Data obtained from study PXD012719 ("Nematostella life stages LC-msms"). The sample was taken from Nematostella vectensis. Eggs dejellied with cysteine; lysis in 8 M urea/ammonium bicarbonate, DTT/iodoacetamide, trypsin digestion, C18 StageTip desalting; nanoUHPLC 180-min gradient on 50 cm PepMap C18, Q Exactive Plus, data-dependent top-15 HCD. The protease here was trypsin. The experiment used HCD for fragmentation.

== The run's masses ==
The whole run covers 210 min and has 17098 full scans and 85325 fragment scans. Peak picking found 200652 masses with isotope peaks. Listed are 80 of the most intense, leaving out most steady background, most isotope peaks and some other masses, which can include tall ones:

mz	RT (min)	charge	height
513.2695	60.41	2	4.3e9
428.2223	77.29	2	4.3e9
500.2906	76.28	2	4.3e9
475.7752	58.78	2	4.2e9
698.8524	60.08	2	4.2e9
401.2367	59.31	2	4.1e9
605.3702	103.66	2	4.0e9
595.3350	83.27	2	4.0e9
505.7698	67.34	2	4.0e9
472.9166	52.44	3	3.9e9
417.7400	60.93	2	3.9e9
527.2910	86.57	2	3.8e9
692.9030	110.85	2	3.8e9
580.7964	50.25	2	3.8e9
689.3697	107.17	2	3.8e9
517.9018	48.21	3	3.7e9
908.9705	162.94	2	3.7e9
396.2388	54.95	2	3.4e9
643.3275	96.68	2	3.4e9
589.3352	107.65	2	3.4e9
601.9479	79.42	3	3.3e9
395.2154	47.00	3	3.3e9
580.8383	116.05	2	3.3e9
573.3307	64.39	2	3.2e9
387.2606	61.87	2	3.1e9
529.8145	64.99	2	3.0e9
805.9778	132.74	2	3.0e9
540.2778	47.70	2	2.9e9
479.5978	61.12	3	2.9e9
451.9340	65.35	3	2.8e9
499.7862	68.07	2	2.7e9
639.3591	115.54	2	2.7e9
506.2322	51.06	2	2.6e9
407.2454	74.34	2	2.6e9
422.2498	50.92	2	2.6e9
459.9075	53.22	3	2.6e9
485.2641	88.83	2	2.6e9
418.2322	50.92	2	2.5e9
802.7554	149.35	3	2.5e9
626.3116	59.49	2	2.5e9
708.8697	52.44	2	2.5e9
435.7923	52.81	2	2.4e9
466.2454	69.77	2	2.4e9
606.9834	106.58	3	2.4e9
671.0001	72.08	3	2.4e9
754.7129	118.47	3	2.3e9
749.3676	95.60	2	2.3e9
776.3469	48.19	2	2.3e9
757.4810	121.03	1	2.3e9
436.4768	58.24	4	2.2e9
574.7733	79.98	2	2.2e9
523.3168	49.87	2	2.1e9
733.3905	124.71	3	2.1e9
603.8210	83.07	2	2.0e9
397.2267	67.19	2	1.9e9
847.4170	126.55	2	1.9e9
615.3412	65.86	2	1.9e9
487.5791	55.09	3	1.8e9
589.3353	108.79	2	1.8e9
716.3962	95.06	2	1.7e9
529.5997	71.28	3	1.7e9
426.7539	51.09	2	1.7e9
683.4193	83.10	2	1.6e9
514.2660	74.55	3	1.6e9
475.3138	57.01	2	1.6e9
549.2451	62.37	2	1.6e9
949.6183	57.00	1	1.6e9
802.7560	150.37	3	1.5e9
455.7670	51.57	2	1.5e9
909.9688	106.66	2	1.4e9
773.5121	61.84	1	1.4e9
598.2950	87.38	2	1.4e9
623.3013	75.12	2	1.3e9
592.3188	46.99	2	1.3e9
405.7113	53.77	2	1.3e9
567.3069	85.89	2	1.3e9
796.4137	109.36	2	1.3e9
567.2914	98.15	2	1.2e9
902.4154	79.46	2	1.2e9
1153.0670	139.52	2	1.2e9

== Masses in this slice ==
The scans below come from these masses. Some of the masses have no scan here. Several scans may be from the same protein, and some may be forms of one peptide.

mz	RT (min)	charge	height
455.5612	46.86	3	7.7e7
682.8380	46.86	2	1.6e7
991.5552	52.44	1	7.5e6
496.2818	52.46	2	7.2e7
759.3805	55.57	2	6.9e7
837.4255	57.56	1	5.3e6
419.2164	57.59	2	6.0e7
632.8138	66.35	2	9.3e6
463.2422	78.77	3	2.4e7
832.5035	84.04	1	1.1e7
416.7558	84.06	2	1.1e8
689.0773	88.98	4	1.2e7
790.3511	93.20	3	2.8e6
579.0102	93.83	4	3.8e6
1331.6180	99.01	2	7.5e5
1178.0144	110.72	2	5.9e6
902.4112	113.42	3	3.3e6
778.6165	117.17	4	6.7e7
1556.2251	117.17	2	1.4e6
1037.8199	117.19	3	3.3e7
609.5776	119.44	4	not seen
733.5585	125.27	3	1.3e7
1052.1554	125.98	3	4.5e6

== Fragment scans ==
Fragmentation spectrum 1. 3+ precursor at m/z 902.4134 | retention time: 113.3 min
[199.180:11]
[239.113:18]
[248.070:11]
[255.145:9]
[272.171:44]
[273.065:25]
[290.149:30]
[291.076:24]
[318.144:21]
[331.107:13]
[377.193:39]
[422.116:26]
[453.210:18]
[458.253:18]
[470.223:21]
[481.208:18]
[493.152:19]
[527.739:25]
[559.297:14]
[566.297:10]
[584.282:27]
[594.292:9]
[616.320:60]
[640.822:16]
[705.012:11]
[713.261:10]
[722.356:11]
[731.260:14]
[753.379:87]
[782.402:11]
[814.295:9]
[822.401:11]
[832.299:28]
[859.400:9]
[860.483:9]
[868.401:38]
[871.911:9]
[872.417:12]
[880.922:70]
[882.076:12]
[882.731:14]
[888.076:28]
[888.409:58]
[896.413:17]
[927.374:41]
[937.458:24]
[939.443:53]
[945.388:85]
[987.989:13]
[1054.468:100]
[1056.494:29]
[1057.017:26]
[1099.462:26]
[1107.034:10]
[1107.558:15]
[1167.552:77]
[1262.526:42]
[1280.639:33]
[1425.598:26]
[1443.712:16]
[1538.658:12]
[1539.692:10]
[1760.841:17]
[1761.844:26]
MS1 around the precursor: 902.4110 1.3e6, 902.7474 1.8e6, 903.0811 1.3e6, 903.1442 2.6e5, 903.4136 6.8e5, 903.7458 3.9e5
Interpreted peaks:
mz,ion
272.171,y2+
458.253,y3+
559.297,y4+
616.320,y5+
753.379,y6+
377.193,y6++
868.401,y7+
939.443,y8+
470.223,y8++
1054.468,y9+
527.739,y9++
1167.552,y10+
584.282,y10++
1280.639,y11+
640.822,y11++
1443.712,y12+
722.356,y12++
1760.841,y15+
880.922,y15++
937.458,y16++
987.989,y17++
1107.034,y19++
291.076,b2+
422.116,b3+
493.152,b4+
731.260,b6+
832.299,b7+
945.388,b8+
1099.462,b10+
1262.526,b11+
1425.598,b12+
1538.658,b13+
255.145,y2-NH3+
871.911,y15-H2O++
872.417,y15-NH3++
273.065,b2-H2O+
814.295,b7-H2O+
927.374,b8-H2O+
896.413,parent-H2O+++
239.113,int(TH)
318.144,int(PGY)
481.208,int(PGYY)
594.292,int(PGYYL)
1761.844,y15+ M+1
Match: (carb)-SC(cam)MATHTLPGYYLLDADHGTWPR, fairly confident
Protein: 3-keto-disaccharide hydrolase domain-containing protein (NEMVEDRAFT_v1g246689, A7SQ30)

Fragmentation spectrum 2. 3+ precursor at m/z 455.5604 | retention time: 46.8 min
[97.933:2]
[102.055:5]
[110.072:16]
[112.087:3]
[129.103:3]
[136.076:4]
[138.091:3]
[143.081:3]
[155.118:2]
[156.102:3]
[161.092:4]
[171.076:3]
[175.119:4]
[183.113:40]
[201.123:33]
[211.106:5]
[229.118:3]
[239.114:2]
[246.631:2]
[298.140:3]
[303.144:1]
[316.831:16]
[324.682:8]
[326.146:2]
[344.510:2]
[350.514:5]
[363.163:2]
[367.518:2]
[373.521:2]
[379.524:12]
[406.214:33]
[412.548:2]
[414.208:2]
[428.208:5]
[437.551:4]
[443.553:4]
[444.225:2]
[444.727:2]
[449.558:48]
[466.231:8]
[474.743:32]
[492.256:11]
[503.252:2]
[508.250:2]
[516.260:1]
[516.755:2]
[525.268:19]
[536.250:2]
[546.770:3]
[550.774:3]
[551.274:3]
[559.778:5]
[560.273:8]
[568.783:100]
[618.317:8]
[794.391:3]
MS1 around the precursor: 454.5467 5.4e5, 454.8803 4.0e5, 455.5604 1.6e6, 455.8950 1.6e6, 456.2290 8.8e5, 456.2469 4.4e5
Interpreted peaks:
mz,ion
175.119,y1+
492.256,y4+
246.631,y4++
324.682,y5++
406.214,y6++
474.743,y7++
525.268,y8++
350.514,y8+++
568.783,y9++
379.524,y9+++
618.317,y10++
412.548,y10+++
229.118,b2+
794.391,y6-NH3+
466.231,y7-NH3++
516.260,y8-H2O++
516.755,y8-NH3++
559.778,y9-H2O++
560.273,y9-NH3++
211.106,b2-H2O+
298.140,b3-H2O+
536.250,b5-H2O+
428.208,b7-H2O++
102.055,a1+
201.123,a2+
449.558,parent-H2O+++
239.114,int(TH)
326.146,int(STH)
110.072,Imm-H
112.087,Imm-R-NH3
136.076,Imm-Y
Match: EVSTHYRPYGR, confident
Protein: 3-keto-disaccharide hydrolase domain-containing protein (NEMVEDRAFT_v1g246689, A7SQ30)

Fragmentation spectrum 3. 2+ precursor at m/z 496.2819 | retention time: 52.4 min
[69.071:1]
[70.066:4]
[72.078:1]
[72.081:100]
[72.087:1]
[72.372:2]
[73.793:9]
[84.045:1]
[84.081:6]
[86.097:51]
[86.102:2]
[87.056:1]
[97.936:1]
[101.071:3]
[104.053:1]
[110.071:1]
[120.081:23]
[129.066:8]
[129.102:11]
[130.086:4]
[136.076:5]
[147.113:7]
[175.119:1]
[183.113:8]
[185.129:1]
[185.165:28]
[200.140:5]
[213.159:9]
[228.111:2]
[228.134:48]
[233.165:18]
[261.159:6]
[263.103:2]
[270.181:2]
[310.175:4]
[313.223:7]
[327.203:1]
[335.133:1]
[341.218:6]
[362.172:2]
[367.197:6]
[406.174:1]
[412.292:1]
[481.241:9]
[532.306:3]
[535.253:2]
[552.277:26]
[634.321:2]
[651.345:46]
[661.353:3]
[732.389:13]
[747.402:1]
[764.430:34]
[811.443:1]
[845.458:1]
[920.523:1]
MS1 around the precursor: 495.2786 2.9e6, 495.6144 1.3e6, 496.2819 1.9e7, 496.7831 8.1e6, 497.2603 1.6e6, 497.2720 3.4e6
Interpreted peaks:
mz,ion
147.113,y1+
310.175,y2+
367.197,y3+
481.241,y4+
552.277,y5+
651.345,y6+
764.430,y7+
920.523,y9+
129.066,b2+
228.134,b3+
341.218,b4+
845.458,b9+
129.102,y1-H2O+
130.086,y1-NH3+
535.253,y5-NH3+
634.321,y6-NH3+
747.402,y7-NH3+
101.071,a2+
200.140,a3+
313.223,a4+
185.165,int(VI-CO)
213.159,int(VI)
270.181,int(GVI)
335.133,int(NGY)
406.174,int(ANGY)
72.081,Imm-V
84.081,Imm-K-NH3
86.097,Imm-L/I
87.056,Imm-N
136.076,Imm-Y
Match: AGVIVANGYK, confident
Protein: 3-keto-disaccharide hydrolase domain-containing protein (NEMVEDRAFT_v1g246689, A7SQ30)

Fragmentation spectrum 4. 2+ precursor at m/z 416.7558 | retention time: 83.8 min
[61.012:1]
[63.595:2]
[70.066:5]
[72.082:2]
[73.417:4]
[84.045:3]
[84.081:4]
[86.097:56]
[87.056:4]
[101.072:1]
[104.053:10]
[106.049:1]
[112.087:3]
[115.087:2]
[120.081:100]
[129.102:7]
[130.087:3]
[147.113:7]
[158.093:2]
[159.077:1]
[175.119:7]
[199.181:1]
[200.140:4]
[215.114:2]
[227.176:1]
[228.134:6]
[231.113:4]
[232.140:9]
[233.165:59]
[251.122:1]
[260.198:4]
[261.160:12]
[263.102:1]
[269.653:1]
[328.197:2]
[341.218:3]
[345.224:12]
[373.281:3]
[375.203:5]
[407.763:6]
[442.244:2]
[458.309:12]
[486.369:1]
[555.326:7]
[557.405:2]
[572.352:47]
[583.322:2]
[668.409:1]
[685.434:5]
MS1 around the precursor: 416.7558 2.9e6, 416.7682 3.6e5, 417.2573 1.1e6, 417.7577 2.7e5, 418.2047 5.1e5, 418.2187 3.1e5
Interpreted peaks:
mz,ion
175.119,y1+
232.140,y2+
345.224,y3+
458.309,y4+
572.352,y5+
685.434,y6+
261.160,b2+
375.203,b3+
158.093,y1-NH3+
215.114,y2-NH3+
328.197,y3-NH3+
555.326,y5-NH3+
668.409,y6-NH3+
233.165,a2+
199.181,int(LI-CO)
200.140,int(LN-CO)
227.176,int(LI)
228.134,int(LN)
341.218,int(LNL)
86.097,Imm-L/I
87.056,Imm-N
112.087,Imm-R-NH3
120.081,Imm-F
Match: FLNLIGR, confident
Protein: 3-keto-disaccharide hydrolase domain-containing protein (NEMVEDRAFT_v1g246689, A7SQ30)

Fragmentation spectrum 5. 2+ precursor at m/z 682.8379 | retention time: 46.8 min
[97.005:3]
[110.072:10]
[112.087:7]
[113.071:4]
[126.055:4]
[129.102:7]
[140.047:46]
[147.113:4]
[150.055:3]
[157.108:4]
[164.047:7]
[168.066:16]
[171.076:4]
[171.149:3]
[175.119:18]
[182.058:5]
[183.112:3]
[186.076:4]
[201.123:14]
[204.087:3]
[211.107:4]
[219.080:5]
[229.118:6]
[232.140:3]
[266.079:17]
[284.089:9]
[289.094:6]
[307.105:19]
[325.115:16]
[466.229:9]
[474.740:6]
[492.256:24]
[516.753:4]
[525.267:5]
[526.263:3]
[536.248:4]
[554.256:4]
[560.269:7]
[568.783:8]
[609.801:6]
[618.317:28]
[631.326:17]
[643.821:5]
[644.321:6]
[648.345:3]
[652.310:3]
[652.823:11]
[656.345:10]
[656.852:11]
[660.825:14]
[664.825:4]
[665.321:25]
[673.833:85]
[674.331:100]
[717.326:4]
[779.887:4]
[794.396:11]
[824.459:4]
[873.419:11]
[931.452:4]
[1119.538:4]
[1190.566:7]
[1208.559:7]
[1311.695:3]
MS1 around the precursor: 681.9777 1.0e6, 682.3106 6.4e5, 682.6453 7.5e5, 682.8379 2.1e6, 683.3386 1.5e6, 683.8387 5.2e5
Same neutral mass as scan 2, at another charge and at about the same time. The peaks in common include that scan's b2+, y1+, y4+, y7++, y8++, y9++ and y10++.
Interpreted peaks:
mz,ion
175.119,y1+
232.140,y2+
492.256,y4+
474.740,y7++
525.267,y8++
568.783,y9++
618.317,y10++
229.118,b2+
554.256,b5+
717.326,b6+
873.419,b7+
1190.566,b10+
157.108,y1-H2O+
631.326,y5-NH3+
794.396,y6-NH3+
931.452,y7-NH3+
466.229,y7-NH3++
516.753,y8-NH3++
1119.538,y9-NH3+
560.269,y9-NH3++
609.801,y10-NH3++
211.107,b2-H2O+
536.248,b5-H2O+
201.123,a2+
526.263,a5+
673.833,parent-H2O++
674.331,parent-NH3++
110.072,Imm-H
112.087,Imm-R-NH3
Match: EVSTHYRPYGR, confident
Protein: 3-keto-disaccharide hydrolase domain-containing protein (NEMVEDRAFT_v1g246689, A7SQ30)

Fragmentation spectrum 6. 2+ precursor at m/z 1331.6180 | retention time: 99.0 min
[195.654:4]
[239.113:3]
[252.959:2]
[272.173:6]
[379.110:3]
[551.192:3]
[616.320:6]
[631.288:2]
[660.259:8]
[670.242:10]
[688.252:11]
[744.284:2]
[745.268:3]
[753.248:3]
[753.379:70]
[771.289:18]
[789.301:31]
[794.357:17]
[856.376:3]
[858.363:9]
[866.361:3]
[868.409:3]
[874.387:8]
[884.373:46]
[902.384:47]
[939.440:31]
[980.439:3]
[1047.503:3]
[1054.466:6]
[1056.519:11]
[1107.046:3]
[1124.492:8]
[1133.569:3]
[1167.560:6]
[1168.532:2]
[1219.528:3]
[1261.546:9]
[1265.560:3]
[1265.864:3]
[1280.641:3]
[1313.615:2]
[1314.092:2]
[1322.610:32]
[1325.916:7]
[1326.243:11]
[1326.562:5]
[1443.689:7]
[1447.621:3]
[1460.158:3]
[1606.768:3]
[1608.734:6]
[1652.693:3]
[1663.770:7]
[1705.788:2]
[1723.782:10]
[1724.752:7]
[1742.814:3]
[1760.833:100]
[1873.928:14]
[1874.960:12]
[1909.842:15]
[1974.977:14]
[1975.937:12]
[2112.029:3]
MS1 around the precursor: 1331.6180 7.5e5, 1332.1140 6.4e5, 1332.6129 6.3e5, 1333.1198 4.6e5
Against scan 1, the neutral mass is about 43.00 Da lighter. Shared peaks include scan 1's y7+, y8+, y9+, y10+, y11+, y12+, y15+ and y19++. Shifted by that mass: that scan's b3+ to 379.110, b6+ to 688.252, b7+ to 789.301, b8+ to 902.384, b11+ to 1219.528.
Interpreted peaks:
mz,ion
272.173,y2+
616.320,y5+
753.379,y6+
868.409,y7+
939.440,y8+
1054.466,y9+
1167.560,y10+
1280.641,y11+
1443.689,y12+
1606.768,y13+
1663.770,y14+
1760.833,y15+
1873.928,y16+
1974.977,y17+
2112.029,y18+
1056.519,y18++
1107.046,y19++
379.110,b3+
551.192,b5+
688.252,b6+
789.301,b7+
902.384,b8+
1219.528,b11+
1608.734,b14+
1723.782,b15+
1909.842,b17+
1742.814,y15-H2O+
1047.503,y18-H2O++
1133.569,y20-H2O++
670.242,b6-H2O+
771.289,b7-H2O+
884.373,b8-H2O+
1705.788,b15-H2O+
660.259,a6+
874.387,a8+
1322.610,parent-H2O++
239.113,int(TH)
Match: SC(cam)MATHTLPGYYLLDADHGTWPR, confident
Protein: 3-keto-disaccharide hydrolase domain-containing protein (NEMVEDRAFT_v1g246689, A7SQ30)

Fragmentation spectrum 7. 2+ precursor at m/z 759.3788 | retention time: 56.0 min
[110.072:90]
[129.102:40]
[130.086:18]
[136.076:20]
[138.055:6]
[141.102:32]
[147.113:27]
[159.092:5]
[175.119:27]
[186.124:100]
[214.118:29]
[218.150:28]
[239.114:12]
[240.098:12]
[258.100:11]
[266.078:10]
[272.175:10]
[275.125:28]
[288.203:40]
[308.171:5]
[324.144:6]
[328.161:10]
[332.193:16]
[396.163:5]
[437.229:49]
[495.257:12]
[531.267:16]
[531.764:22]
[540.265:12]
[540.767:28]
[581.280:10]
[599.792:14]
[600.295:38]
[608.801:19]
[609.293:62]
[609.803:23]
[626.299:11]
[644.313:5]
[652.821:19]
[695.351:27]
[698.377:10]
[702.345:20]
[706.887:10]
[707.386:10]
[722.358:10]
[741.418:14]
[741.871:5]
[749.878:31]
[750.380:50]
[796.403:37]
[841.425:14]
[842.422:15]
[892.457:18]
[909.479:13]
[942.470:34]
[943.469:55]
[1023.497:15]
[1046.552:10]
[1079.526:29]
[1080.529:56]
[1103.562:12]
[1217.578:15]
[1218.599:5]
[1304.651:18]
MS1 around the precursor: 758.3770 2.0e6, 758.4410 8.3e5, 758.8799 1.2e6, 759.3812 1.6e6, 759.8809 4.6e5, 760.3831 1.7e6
Interpreted peaks:
mz,ion
147.113,y1+
218.150,y2+
332.193,y3+
495.257,y4+
626.299,y5+
796.403,y7+
909.479,y8+
1046.552,y9+
1103.562,y10+
1304.651,y12+
652.821,y12++
702.345,y13++
214.118,b2+
328.161,b3+
722.358,b7+
892.457,b9+
1023.497,b10+
129.102,y1-H2O+
130.086,y1-NH3+
644.313,y12-NH3++
186.124,a2+
750.380,parent-H2O++
308.171,int(GHL)
396.163,int(NSGH)
110.072,Imm-H
136.076,Imm-Y
Match: (cam)-GVNSGHLGLMYNAK, leaning
Protein: 3-keto-disaccharide hydrolase domain-containing protein (NEMVEDRAFT_v1g246689, A7SQ30), if the peptide is right

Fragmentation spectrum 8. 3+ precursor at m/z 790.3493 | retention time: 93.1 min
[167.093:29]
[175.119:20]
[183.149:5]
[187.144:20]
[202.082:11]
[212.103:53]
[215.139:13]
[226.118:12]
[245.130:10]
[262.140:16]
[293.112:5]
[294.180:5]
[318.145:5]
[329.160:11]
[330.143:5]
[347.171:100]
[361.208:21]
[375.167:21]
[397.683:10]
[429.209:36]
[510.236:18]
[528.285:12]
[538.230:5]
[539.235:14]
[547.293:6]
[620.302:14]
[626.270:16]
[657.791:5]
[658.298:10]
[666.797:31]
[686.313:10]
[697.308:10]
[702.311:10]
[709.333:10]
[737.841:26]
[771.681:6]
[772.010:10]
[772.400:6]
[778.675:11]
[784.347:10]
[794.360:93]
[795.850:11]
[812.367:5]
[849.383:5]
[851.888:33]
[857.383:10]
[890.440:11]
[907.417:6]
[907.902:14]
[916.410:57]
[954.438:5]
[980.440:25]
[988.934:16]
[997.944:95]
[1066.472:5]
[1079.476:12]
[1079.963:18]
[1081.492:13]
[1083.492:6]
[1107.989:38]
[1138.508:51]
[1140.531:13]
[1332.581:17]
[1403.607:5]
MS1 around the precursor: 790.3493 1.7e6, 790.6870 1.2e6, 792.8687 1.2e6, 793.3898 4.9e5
Interpreted peaks:
mz,ion
175.119,y1+
539.235,y4+
626.270,y5+
697.308,y6+
794.360,y7+
397.683,y7++
980.440,y8+
1081.492,y9+
1138.508,y10+
1332.581,y11+
666.797,y11++
702.311,y12++
737.841,y13++
851.888,y15++
916.410,y16++
997.944,y17++
1079.476,y18++
1107.989,y19++
212.103,b3+
375.167,b4+
538.230,b5+
657.791,y11-H2O++
907.902,y16-NH3++
988.934,y17-H2O++
347.171,a4+
510.236,a5+
784.347,parent-H2O+++
293.112,int(YE)
318.145,int(PGY)
Match: GPGYYELDAAH(cam)GTWPASGFC(cam)R, fairly confident
Protein: 3-keto-disaccharide hydrolase domain-containing protein (NEMVEDRAFT_v1g246689, A7SQ30)

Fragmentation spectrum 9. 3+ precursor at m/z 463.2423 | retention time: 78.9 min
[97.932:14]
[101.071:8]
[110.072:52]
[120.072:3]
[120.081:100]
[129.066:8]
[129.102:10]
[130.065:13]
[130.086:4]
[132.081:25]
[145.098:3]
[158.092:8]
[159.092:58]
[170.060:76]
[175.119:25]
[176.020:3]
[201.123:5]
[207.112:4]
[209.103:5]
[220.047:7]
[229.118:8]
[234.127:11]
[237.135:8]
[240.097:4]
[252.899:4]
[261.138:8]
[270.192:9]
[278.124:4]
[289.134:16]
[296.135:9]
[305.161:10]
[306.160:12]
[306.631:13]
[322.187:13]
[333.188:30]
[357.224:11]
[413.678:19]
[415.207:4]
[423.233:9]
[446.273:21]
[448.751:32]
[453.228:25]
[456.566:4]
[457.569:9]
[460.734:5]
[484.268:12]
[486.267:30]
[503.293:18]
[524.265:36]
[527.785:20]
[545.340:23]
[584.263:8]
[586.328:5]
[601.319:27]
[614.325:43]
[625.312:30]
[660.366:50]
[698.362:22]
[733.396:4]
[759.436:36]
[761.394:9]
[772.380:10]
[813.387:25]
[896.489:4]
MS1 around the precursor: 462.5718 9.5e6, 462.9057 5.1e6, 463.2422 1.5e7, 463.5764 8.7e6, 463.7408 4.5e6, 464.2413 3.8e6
Interpreted peaks:
mz,ion
175.119,y1+
333.188,y3+
446.273,y4+
545.340,y5+
660.366,y6+
759.436,y7+
896.489,y8+
448.751,y8++
484.268,y9++
527.785,y10++
601.319,y11++
158.092,y1-NH3+
306.160,a2+
457.569,parent-NH3+++
209.103,int(AH)
237.135,int(HV)
278.124,int(SAH-H2O)
296.135,int(SAH)
110.072,Imm-H
120.081,Imm-F
159.092,Imm-W
Match: WFSAHVDVIGTR, confident
Protein: 3-keto-disaccharide hydrolase domain-containing protein (NEMVEDRAFT_v1g246689, A7SQ30)

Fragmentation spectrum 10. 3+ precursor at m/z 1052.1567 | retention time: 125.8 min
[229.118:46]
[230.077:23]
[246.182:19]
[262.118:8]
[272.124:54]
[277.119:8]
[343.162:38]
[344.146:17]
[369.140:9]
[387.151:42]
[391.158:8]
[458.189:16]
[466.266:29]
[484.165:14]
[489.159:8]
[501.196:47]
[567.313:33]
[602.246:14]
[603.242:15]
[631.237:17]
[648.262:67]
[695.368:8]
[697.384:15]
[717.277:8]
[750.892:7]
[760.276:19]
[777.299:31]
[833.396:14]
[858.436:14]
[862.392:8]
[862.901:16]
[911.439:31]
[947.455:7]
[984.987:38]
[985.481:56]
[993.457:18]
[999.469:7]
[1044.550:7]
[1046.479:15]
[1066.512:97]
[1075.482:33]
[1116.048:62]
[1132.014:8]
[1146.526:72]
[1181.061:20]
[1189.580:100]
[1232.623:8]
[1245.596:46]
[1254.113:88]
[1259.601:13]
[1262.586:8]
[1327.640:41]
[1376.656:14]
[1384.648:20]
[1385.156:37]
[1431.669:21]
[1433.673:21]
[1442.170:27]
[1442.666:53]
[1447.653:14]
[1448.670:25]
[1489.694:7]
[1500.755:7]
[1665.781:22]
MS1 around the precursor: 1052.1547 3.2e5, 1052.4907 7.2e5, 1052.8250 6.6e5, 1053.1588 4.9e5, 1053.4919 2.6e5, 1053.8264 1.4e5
Interpreted peaks:
mz,ion
246.182,y2+
466.266,y4+
567.313,y5+
695.368,y6+
858.436,y7+
1075.482,y9+
1146.526,y10+
1245.596,y11+
1431.669,y12+
1665.781,y14+
833.396,y14++
911.439,y15++
984.987,y16++
1066.512,y17++
1116.048,y18++
1189.580,y19++
1254.113,y20++
1327.640,y21++
1384.648,y22++
1442.170,y23++
272.124,b2+
387.151,b3+
501.196,b4+
648.262,b5+
777.299,b6+
862.392,b13++
1181.061,y19-NH3++
1433.673,y23-NH3++
369.140,b3-H2O+
484.165,b4-NH3+
631.237,b5-NH3+
760.276,b6-NH3+
1046.479,parent-NH3+++
229.118,int(ID)
230.077,int(DN)
262.118,int(NF)
277.119,int(FE)
343.162,int(IDN)
862.901,b13++ M+1
985.481,y16++ M+1
1385.156,y22++ M+1
1442.666,y23++ M+1
Match: (carb)-DIDNFEFVYFRPHWVAGC(cam)YQTGYVK, tentative
Protein: 3-keto-disaccharide hydrolase domain-containing protein (NEMVEDRAFT_v1g246689, A7SQ30), if the peptide is right

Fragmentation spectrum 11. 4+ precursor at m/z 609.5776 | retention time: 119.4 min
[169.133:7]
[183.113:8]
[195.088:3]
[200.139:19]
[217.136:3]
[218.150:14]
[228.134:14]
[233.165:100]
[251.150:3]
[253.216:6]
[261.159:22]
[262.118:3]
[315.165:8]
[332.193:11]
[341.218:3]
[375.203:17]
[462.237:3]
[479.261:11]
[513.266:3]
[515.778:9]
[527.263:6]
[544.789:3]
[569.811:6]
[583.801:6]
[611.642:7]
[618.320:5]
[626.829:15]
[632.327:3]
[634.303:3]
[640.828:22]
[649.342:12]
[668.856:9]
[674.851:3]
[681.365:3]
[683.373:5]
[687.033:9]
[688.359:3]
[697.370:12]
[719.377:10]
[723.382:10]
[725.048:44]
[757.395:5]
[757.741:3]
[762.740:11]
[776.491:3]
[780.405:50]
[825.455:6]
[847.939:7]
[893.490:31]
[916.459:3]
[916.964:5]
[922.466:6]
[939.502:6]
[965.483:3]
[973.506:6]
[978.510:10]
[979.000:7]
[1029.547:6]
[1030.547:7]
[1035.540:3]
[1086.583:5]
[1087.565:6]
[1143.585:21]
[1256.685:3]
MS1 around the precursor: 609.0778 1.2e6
Interpreted peaks:
mz,ion
218.150,y2+
332.193,y3+
479.261,y4+
723.382,y6+
780.405,y7+
893.490,y8+
1030.547,y9+
515.778,y9++
1087.565,y10+
674.851,y12++
916.964,y17++
611.642,y17+++
973.506,y18++
649.342,y18+++
687.033,y19+++
725.048,y20+++
762.740,y21+++
261.159,b2+
375.203,b3+
200.139,y2-H2O+
315.165,y3-NH3+
462.237,y4-NH3+
233.165,a2+
195.088,int(GH)
228.134,int(LN)
251.150,int(HL)
262.118,int(NF)
341.218,int(LNL)
Match: FLNLIGRDGVNFGHLGLMFNAK with an M+2 precursor, fairly confident
Protein: 3-keto-disaccharide hydrolase domain-containing protein (NEMVEDRAFT_v1g246689, A7SQ30)

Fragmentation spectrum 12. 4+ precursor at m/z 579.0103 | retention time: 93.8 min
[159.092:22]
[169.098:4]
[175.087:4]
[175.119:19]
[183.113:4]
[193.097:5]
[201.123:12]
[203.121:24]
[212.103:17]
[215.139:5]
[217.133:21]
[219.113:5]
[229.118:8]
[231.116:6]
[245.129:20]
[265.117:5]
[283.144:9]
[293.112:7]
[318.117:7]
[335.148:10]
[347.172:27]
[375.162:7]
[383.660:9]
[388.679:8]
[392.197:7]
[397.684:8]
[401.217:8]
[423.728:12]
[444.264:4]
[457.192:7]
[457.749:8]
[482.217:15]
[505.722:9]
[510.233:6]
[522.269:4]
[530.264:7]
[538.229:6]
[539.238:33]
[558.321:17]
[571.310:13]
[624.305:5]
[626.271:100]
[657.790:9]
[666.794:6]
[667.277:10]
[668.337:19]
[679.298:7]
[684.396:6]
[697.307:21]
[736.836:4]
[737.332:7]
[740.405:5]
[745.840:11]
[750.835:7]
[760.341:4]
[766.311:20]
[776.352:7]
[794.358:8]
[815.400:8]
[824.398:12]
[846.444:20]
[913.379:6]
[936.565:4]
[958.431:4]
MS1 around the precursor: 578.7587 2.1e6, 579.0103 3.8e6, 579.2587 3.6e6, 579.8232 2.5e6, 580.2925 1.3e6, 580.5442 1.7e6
Interpreted peaks:
mz,ion
175.119,y1+
335.148,y2+
482.217,y3+
539.238,y4+
626.271,y5+
697.307,y6+
794.358,y7+
397.684,y7++
212.103,b3+
375.162,b4+
538.229,b5+
667.277,b6+
666.794,b13++
679.298,y6-H2O+
776.352,y7-H2O+
388.679,y7-H2O++
657.790,b13-H2O++
750.835,b14-H2O++
347.172,a4+
510.233,a5+
169.098,int(PA)
201.123,int(LD-CO)
229.118,int(LD)
265.117,int(YE-CO)
293.112,int(YE)
159.092,Imm-W
Match: GPGYYELDAAHGTWPASGFC(cam)R with an M+1 precursor, confident
Protein: 3-keto-disaccharide hydrolase domain-containing protein (NEMVEDRAFT_v1g246689, A7SQ30)

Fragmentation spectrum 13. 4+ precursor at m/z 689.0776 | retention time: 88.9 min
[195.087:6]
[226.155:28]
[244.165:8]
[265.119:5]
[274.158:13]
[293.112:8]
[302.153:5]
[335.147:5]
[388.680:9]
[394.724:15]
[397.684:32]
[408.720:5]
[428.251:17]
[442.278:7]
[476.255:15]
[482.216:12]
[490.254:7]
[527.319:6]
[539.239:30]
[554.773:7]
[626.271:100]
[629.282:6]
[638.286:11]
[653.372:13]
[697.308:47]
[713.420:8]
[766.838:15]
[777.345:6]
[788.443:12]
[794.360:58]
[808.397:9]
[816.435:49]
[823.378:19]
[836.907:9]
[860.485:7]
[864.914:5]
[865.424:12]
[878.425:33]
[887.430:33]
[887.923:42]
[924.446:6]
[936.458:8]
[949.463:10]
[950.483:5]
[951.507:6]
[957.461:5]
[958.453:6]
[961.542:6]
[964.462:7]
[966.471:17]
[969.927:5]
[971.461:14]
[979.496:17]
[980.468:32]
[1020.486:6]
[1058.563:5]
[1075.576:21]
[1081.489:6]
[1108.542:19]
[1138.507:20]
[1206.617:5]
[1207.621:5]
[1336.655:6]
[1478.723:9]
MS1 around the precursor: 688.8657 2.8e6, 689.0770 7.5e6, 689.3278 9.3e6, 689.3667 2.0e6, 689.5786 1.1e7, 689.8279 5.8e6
Relative to scan 8, the neutral mass is about 384.26 Da heavier. Recurring here: that scan's y4+, y5+, y6+, y7+, y7++, y9+ and y10+.
Interpreted peaks:
mz,ion
335.147,y2+
482.216,y3+
539.239,y4+
626.271,y5+
697.308,y6+
794.360,y7+
397.684,y7++
1081.489,y9+
1138.507,y10+
638.286,y11++
766.838,y14++
823.378,y15++
442.278,b4+
653.372,b7+
816.435,b8+
408.720,b8++
979.496,b9+
490.254,b9++
1108.542,b10+
554.773,b10++
1336.655,b12+
1478.723,b14+
808.397,b15++
836.907,b16++
887.430,b17++
980.468,b18++
388.680,y7-H2O++
629.282,y11-H2O++
878.425,b17-H2O++
971.461,b18-H2O++
1020.486,b19-NH3++
788.443,a8+
951.507,a9+
195.087,int(HG)
265.119,int(YE-CO)
293.112,int(YE)
Match: ATLRGPGYYELDAAHGTWPASGFC(cam)R, confident
Protein: 3-keto-disaccharide hydrolase domain-containing protein (NEMVEDRAFT_v1g246689, A7SQ30)

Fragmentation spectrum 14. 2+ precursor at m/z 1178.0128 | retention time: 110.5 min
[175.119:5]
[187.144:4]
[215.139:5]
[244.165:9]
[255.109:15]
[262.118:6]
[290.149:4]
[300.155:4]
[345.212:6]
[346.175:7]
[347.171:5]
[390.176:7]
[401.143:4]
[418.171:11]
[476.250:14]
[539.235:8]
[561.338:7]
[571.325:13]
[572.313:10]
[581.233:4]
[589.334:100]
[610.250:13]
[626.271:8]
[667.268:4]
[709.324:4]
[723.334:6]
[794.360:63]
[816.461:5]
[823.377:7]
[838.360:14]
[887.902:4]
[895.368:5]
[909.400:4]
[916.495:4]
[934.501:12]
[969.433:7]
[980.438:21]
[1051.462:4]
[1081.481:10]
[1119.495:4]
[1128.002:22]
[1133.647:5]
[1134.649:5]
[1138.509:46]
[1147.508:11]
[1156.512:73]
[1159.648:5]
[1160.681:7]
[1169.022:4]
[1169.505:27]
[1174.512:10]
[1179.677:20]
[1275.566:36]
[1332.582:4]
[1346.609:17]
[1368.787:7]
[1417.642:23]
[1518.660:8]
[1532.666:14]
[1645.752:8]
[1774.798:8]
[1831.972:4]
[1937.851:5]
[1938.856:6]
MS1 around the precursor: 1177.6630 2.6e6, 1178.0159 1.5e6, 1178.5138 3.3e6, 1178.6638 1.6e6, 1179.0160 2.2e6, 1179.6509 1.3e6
Compared with scan 8, this peptide measures about 14.02 Da lighter. Shared peaks include that scan's y1+, y4+, y5+, y7+, y8+, y9+ and y10+.
Interpreted peaks:
mz,ion
175.119,y1+
539.235,y4+
626.271,y5+
794.360,y7+
980.438,y8+
1081.481,y9+
1138.509,y10+
1275.566,y11+
1346.609,y12+
1417.642,y13+
709.324,y13++
1532.666,y14+
1645.752,y15+
1774.798,y16+
887.902,y16++
1937.851,y17+
969.433,y17++
1128.002,y20++
255.109,b3+
418.171,b4+
581.233,b5+
1119.495,y20-NH3++
390.176,a4+
1169.505,parent-NH3++
300.155,int(LDA)
610.250,int(PGYYE)
723.334,int(PGYYEL)
1938.856,y17+ M+1
Match: (carb)-GPGYYELDAAHGTWPASGFC(cam)R, fairly confident
Protein: 3-keto-disaccharide hydrolase domain-containing protein (NEMVEDRAFT_v1g246689, A7SQ30)

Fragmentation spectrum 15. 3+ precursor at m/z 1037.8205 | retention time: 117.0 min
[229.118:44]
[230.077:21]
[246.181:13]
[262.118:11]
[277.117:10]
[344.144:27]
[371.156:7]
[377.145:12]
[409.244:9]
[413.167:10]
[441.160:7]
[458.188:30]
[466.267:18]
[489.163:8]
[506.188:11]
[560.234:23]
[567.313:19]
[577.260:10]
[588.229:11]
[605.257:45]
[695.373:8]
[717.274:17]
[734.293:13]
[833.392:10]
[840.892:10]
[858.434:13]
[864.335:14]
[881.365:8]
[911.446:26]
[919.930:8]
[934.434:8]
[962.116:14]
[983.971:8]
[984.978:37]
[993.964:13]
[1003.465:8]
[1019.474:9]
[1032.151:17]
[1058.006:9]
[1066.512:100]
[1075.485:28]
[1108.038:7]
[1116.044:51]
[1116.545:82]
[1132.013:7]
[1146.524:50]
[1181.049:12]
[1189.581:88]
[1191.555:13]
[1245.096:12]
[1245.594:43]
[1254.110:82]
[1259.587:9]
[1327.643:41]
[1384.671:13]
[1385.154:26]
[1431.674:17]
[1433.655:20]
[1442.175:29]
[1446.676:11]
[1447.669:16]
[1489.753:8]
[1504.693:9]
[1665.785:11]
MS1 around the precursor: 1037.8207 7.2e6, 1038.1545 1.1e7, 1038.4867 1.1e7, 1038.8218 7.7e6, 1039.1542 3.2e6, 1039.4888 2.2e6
Interpreted peaks:
mz,ion
246.181,y2+
409.244,y3+
466.267,y4+
567.313,y5+
695.373,y6+
858.434,y7+
1075.485,y9+
1146.524,y10+
1245.594,y11+
1431.674,y12+
1665.785,y14+
833.392,y14++
911.446,y15++
984.978,y16++
1066.512,y17++
1116.044,y18++
1189.581,y19++
1254.110,y20++
1327.643,y21++
1384.671,y22++
1442.175,y23++
229.118,b2+
344.144,b3+
458.188,b4+
605.257,b5+
734.293,b6+
881.365,b7+
1446.676,b11+
840.892,b13++
1433.655,b23++
1058.006,y17-NH3++
1245.096,y20-H2O++
441.160,b4-NH3+
588.229,b5-NH3+
717.274,b6-NH3+
864.335,b7-NH3+
577.260,a5+
1032.151,parent-NH3+++
230.077,int(DN)
262.118,int(NF)
277.117,int(FE)
377.145,int(DNF)
506.188,int(DNFE)
1116.545,y18++ M+1
1447.669,b11+ M+1
Match: DIDNFEFVYFRPHWVAGC(cam)YQTGYVK, confident
Protein: 3-keto-disaccharide hydrolase domain-containing protein (NEMVEDRAFT_v1g246689, A7SQ30)

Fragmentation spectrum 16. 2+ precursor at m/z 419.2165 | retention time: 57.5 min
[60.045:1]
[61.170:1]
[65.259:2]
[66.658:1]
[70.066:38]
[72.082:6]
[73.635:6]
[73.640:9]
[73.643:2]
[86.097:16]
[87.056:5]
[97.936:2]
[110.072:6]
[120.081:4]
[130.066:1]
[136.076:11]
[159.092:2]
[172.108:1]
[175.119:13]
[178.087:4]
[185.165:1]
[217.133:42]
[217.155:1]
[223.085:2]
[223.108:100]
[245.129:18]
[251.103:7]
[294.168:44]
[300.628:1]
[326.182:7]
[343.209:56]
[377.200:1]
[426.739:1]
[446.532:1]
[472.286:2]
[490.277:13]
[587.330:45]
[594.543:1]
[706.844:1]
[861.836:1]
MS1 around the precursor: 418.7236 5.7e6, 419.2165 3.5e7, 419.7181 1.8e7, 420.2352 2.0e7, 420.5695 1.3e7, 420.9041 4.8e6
Interpreted peaks:
mz,ion
175.119,y1+
343.209,y3+
490.277,y4+
587.330,y5+
294.168,y5++
251.103,b2+
326.182,y3-NH3+
60.045,a1+
223.108,a2+
217.133,int(PF-CO)
245.129,int(PF)
70.066,Imm-P
120.081,Imm-F
136.076,Imm-Y
Match: SYPFPAR, fairly confident
Protein: 3-keto-disaccharide hydrolase domain-containing protein (NEMVEDRAFT_v1g246689, A7SQ30)

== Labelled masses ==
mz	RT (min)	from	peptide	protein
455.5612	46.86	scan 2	EVSTHYRPYGR	3-keto-disaccharide hydrolase domain-containing protein (A7SQ30)
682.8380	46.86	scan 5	EVSTHYRPYGR	3-keto-disaccharide hydrolase domain-containing protein (A7SQ30)
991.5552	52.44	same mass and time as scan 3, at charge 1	AGVIVANGYK	3-keto-disaccharide hydrolase domain-containing protein (A7SQ30)
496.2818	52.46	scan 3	AGVIVANGYK	3-keto-disaccharide hydrolase domain-containing protein (A7SQ30)
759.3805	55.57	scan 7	(cam)-GVNSGHLGLMYNAK (uncertain)	3-keto-disaccharide hydrolase domain-containing protein (A7SQ30), if the peptide is right
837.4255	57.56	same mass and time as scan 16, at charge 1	SYPFPAR	3-keto-disaccharide hydrolase domain-containing protein (A7SQ30)
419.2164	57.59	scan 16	SYPFPAR	3-keto-disaccharide hydrolase domain-containing protein (A7SQ30)
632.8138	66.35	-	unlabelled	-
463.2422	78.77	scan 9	WFSAHVDVIGTR	3-keto-disaccharide hydrolase domain-containing protein (A7SQ30)
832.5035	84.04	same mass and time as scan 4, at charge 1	FLNLIGR	3-keto-disaccharide hydrolase domain-containing protein (A7SQ30)
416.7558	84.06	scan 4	FLNLIGR	3-keto-disaccharide hydrolase domain-containing protein (A7SQ30)
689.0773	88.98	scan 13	ATLRGPGYYELDAAHGTWPASGFC(cam)R	3-keto-disaccharide hydrolase domain-containing protein (A7SQ30)
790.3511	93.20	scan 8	GPGYYELDAAH(cam)GTWPASGFC(cam)R	3-keto-disaccharide hydrolase domain-containing protein (A7SQ30)
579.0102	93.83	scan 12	GPGYYELDAAHGTWPASGFC(cam)R with an M+1 precursor	3-keto-disaccharide hydrolase domain-containing protein (A7SQ30)
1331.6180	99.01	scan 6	SC(cam)MATHTLPGYYLLDADHGTWPR	3-keto-disaccharide hydrolase domain-containing protein (A7SQ30)
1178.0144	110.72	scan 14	(carb)-GPGYYELDAAHGTWPASGFC(cam)R	3-keto-disaccharide hydrolase domain-containing protein (A7SQ30)
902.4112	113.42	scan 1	(carb)-SC(cam)MATHTLPGYYLLDADHGTWPR	3-keto-disaccharide hydrolase domain-containing protein (A7SQ30)
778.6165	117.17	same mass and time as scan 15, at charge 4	DIDNFEFVYFRPHWVAGC(cam)YQTGYVK	3-keto-disaccharide hydrolase domain-containing protein (A7SQ30)
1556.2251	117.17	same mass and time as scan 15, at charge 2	DIDNFEFVYFRPHWVAGC(cam)YQTGYVK	3-keto-disaccharide hydrolase domain-containing protein (A7SQ30)
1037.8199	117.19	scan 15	DIDNFEFVYFRPHWVAGC(cam)YQTGYVK	3-keto-disaccharide hydrolase domain-containing protein (A7SQ30)
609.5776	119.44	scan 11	FLNLIGRDGVNFGHLGLMFNAK with an M+2 precursor	3-keto-disaccharide hydrolase domain-containing protein (A7SQ30)
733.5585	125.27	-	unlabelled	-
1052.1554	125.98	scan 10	(carb)-DIDNFEFVYFRPHWVAGC(cam)YQTGYVK (uncertain)	3-keto-disaccharide hydrolase domain-containing protein (A7SQ30), if the peptide is right

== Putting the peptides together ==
- Scans 1, 2, 3, 4, 5, 6, 8, 9, 11, 12, 13, 14, 15 and 16: 10 peptides of 3-keto-disaccharide hydrolase domain-containing protein (NEMVEDRAFT_v1g246689, A7SQ30). These scans cover residues 170-190, 206-235, 258-279, 328-339, 397-421 and 461-485 of its 748 residues. Scans 7 and 10 may belong here too.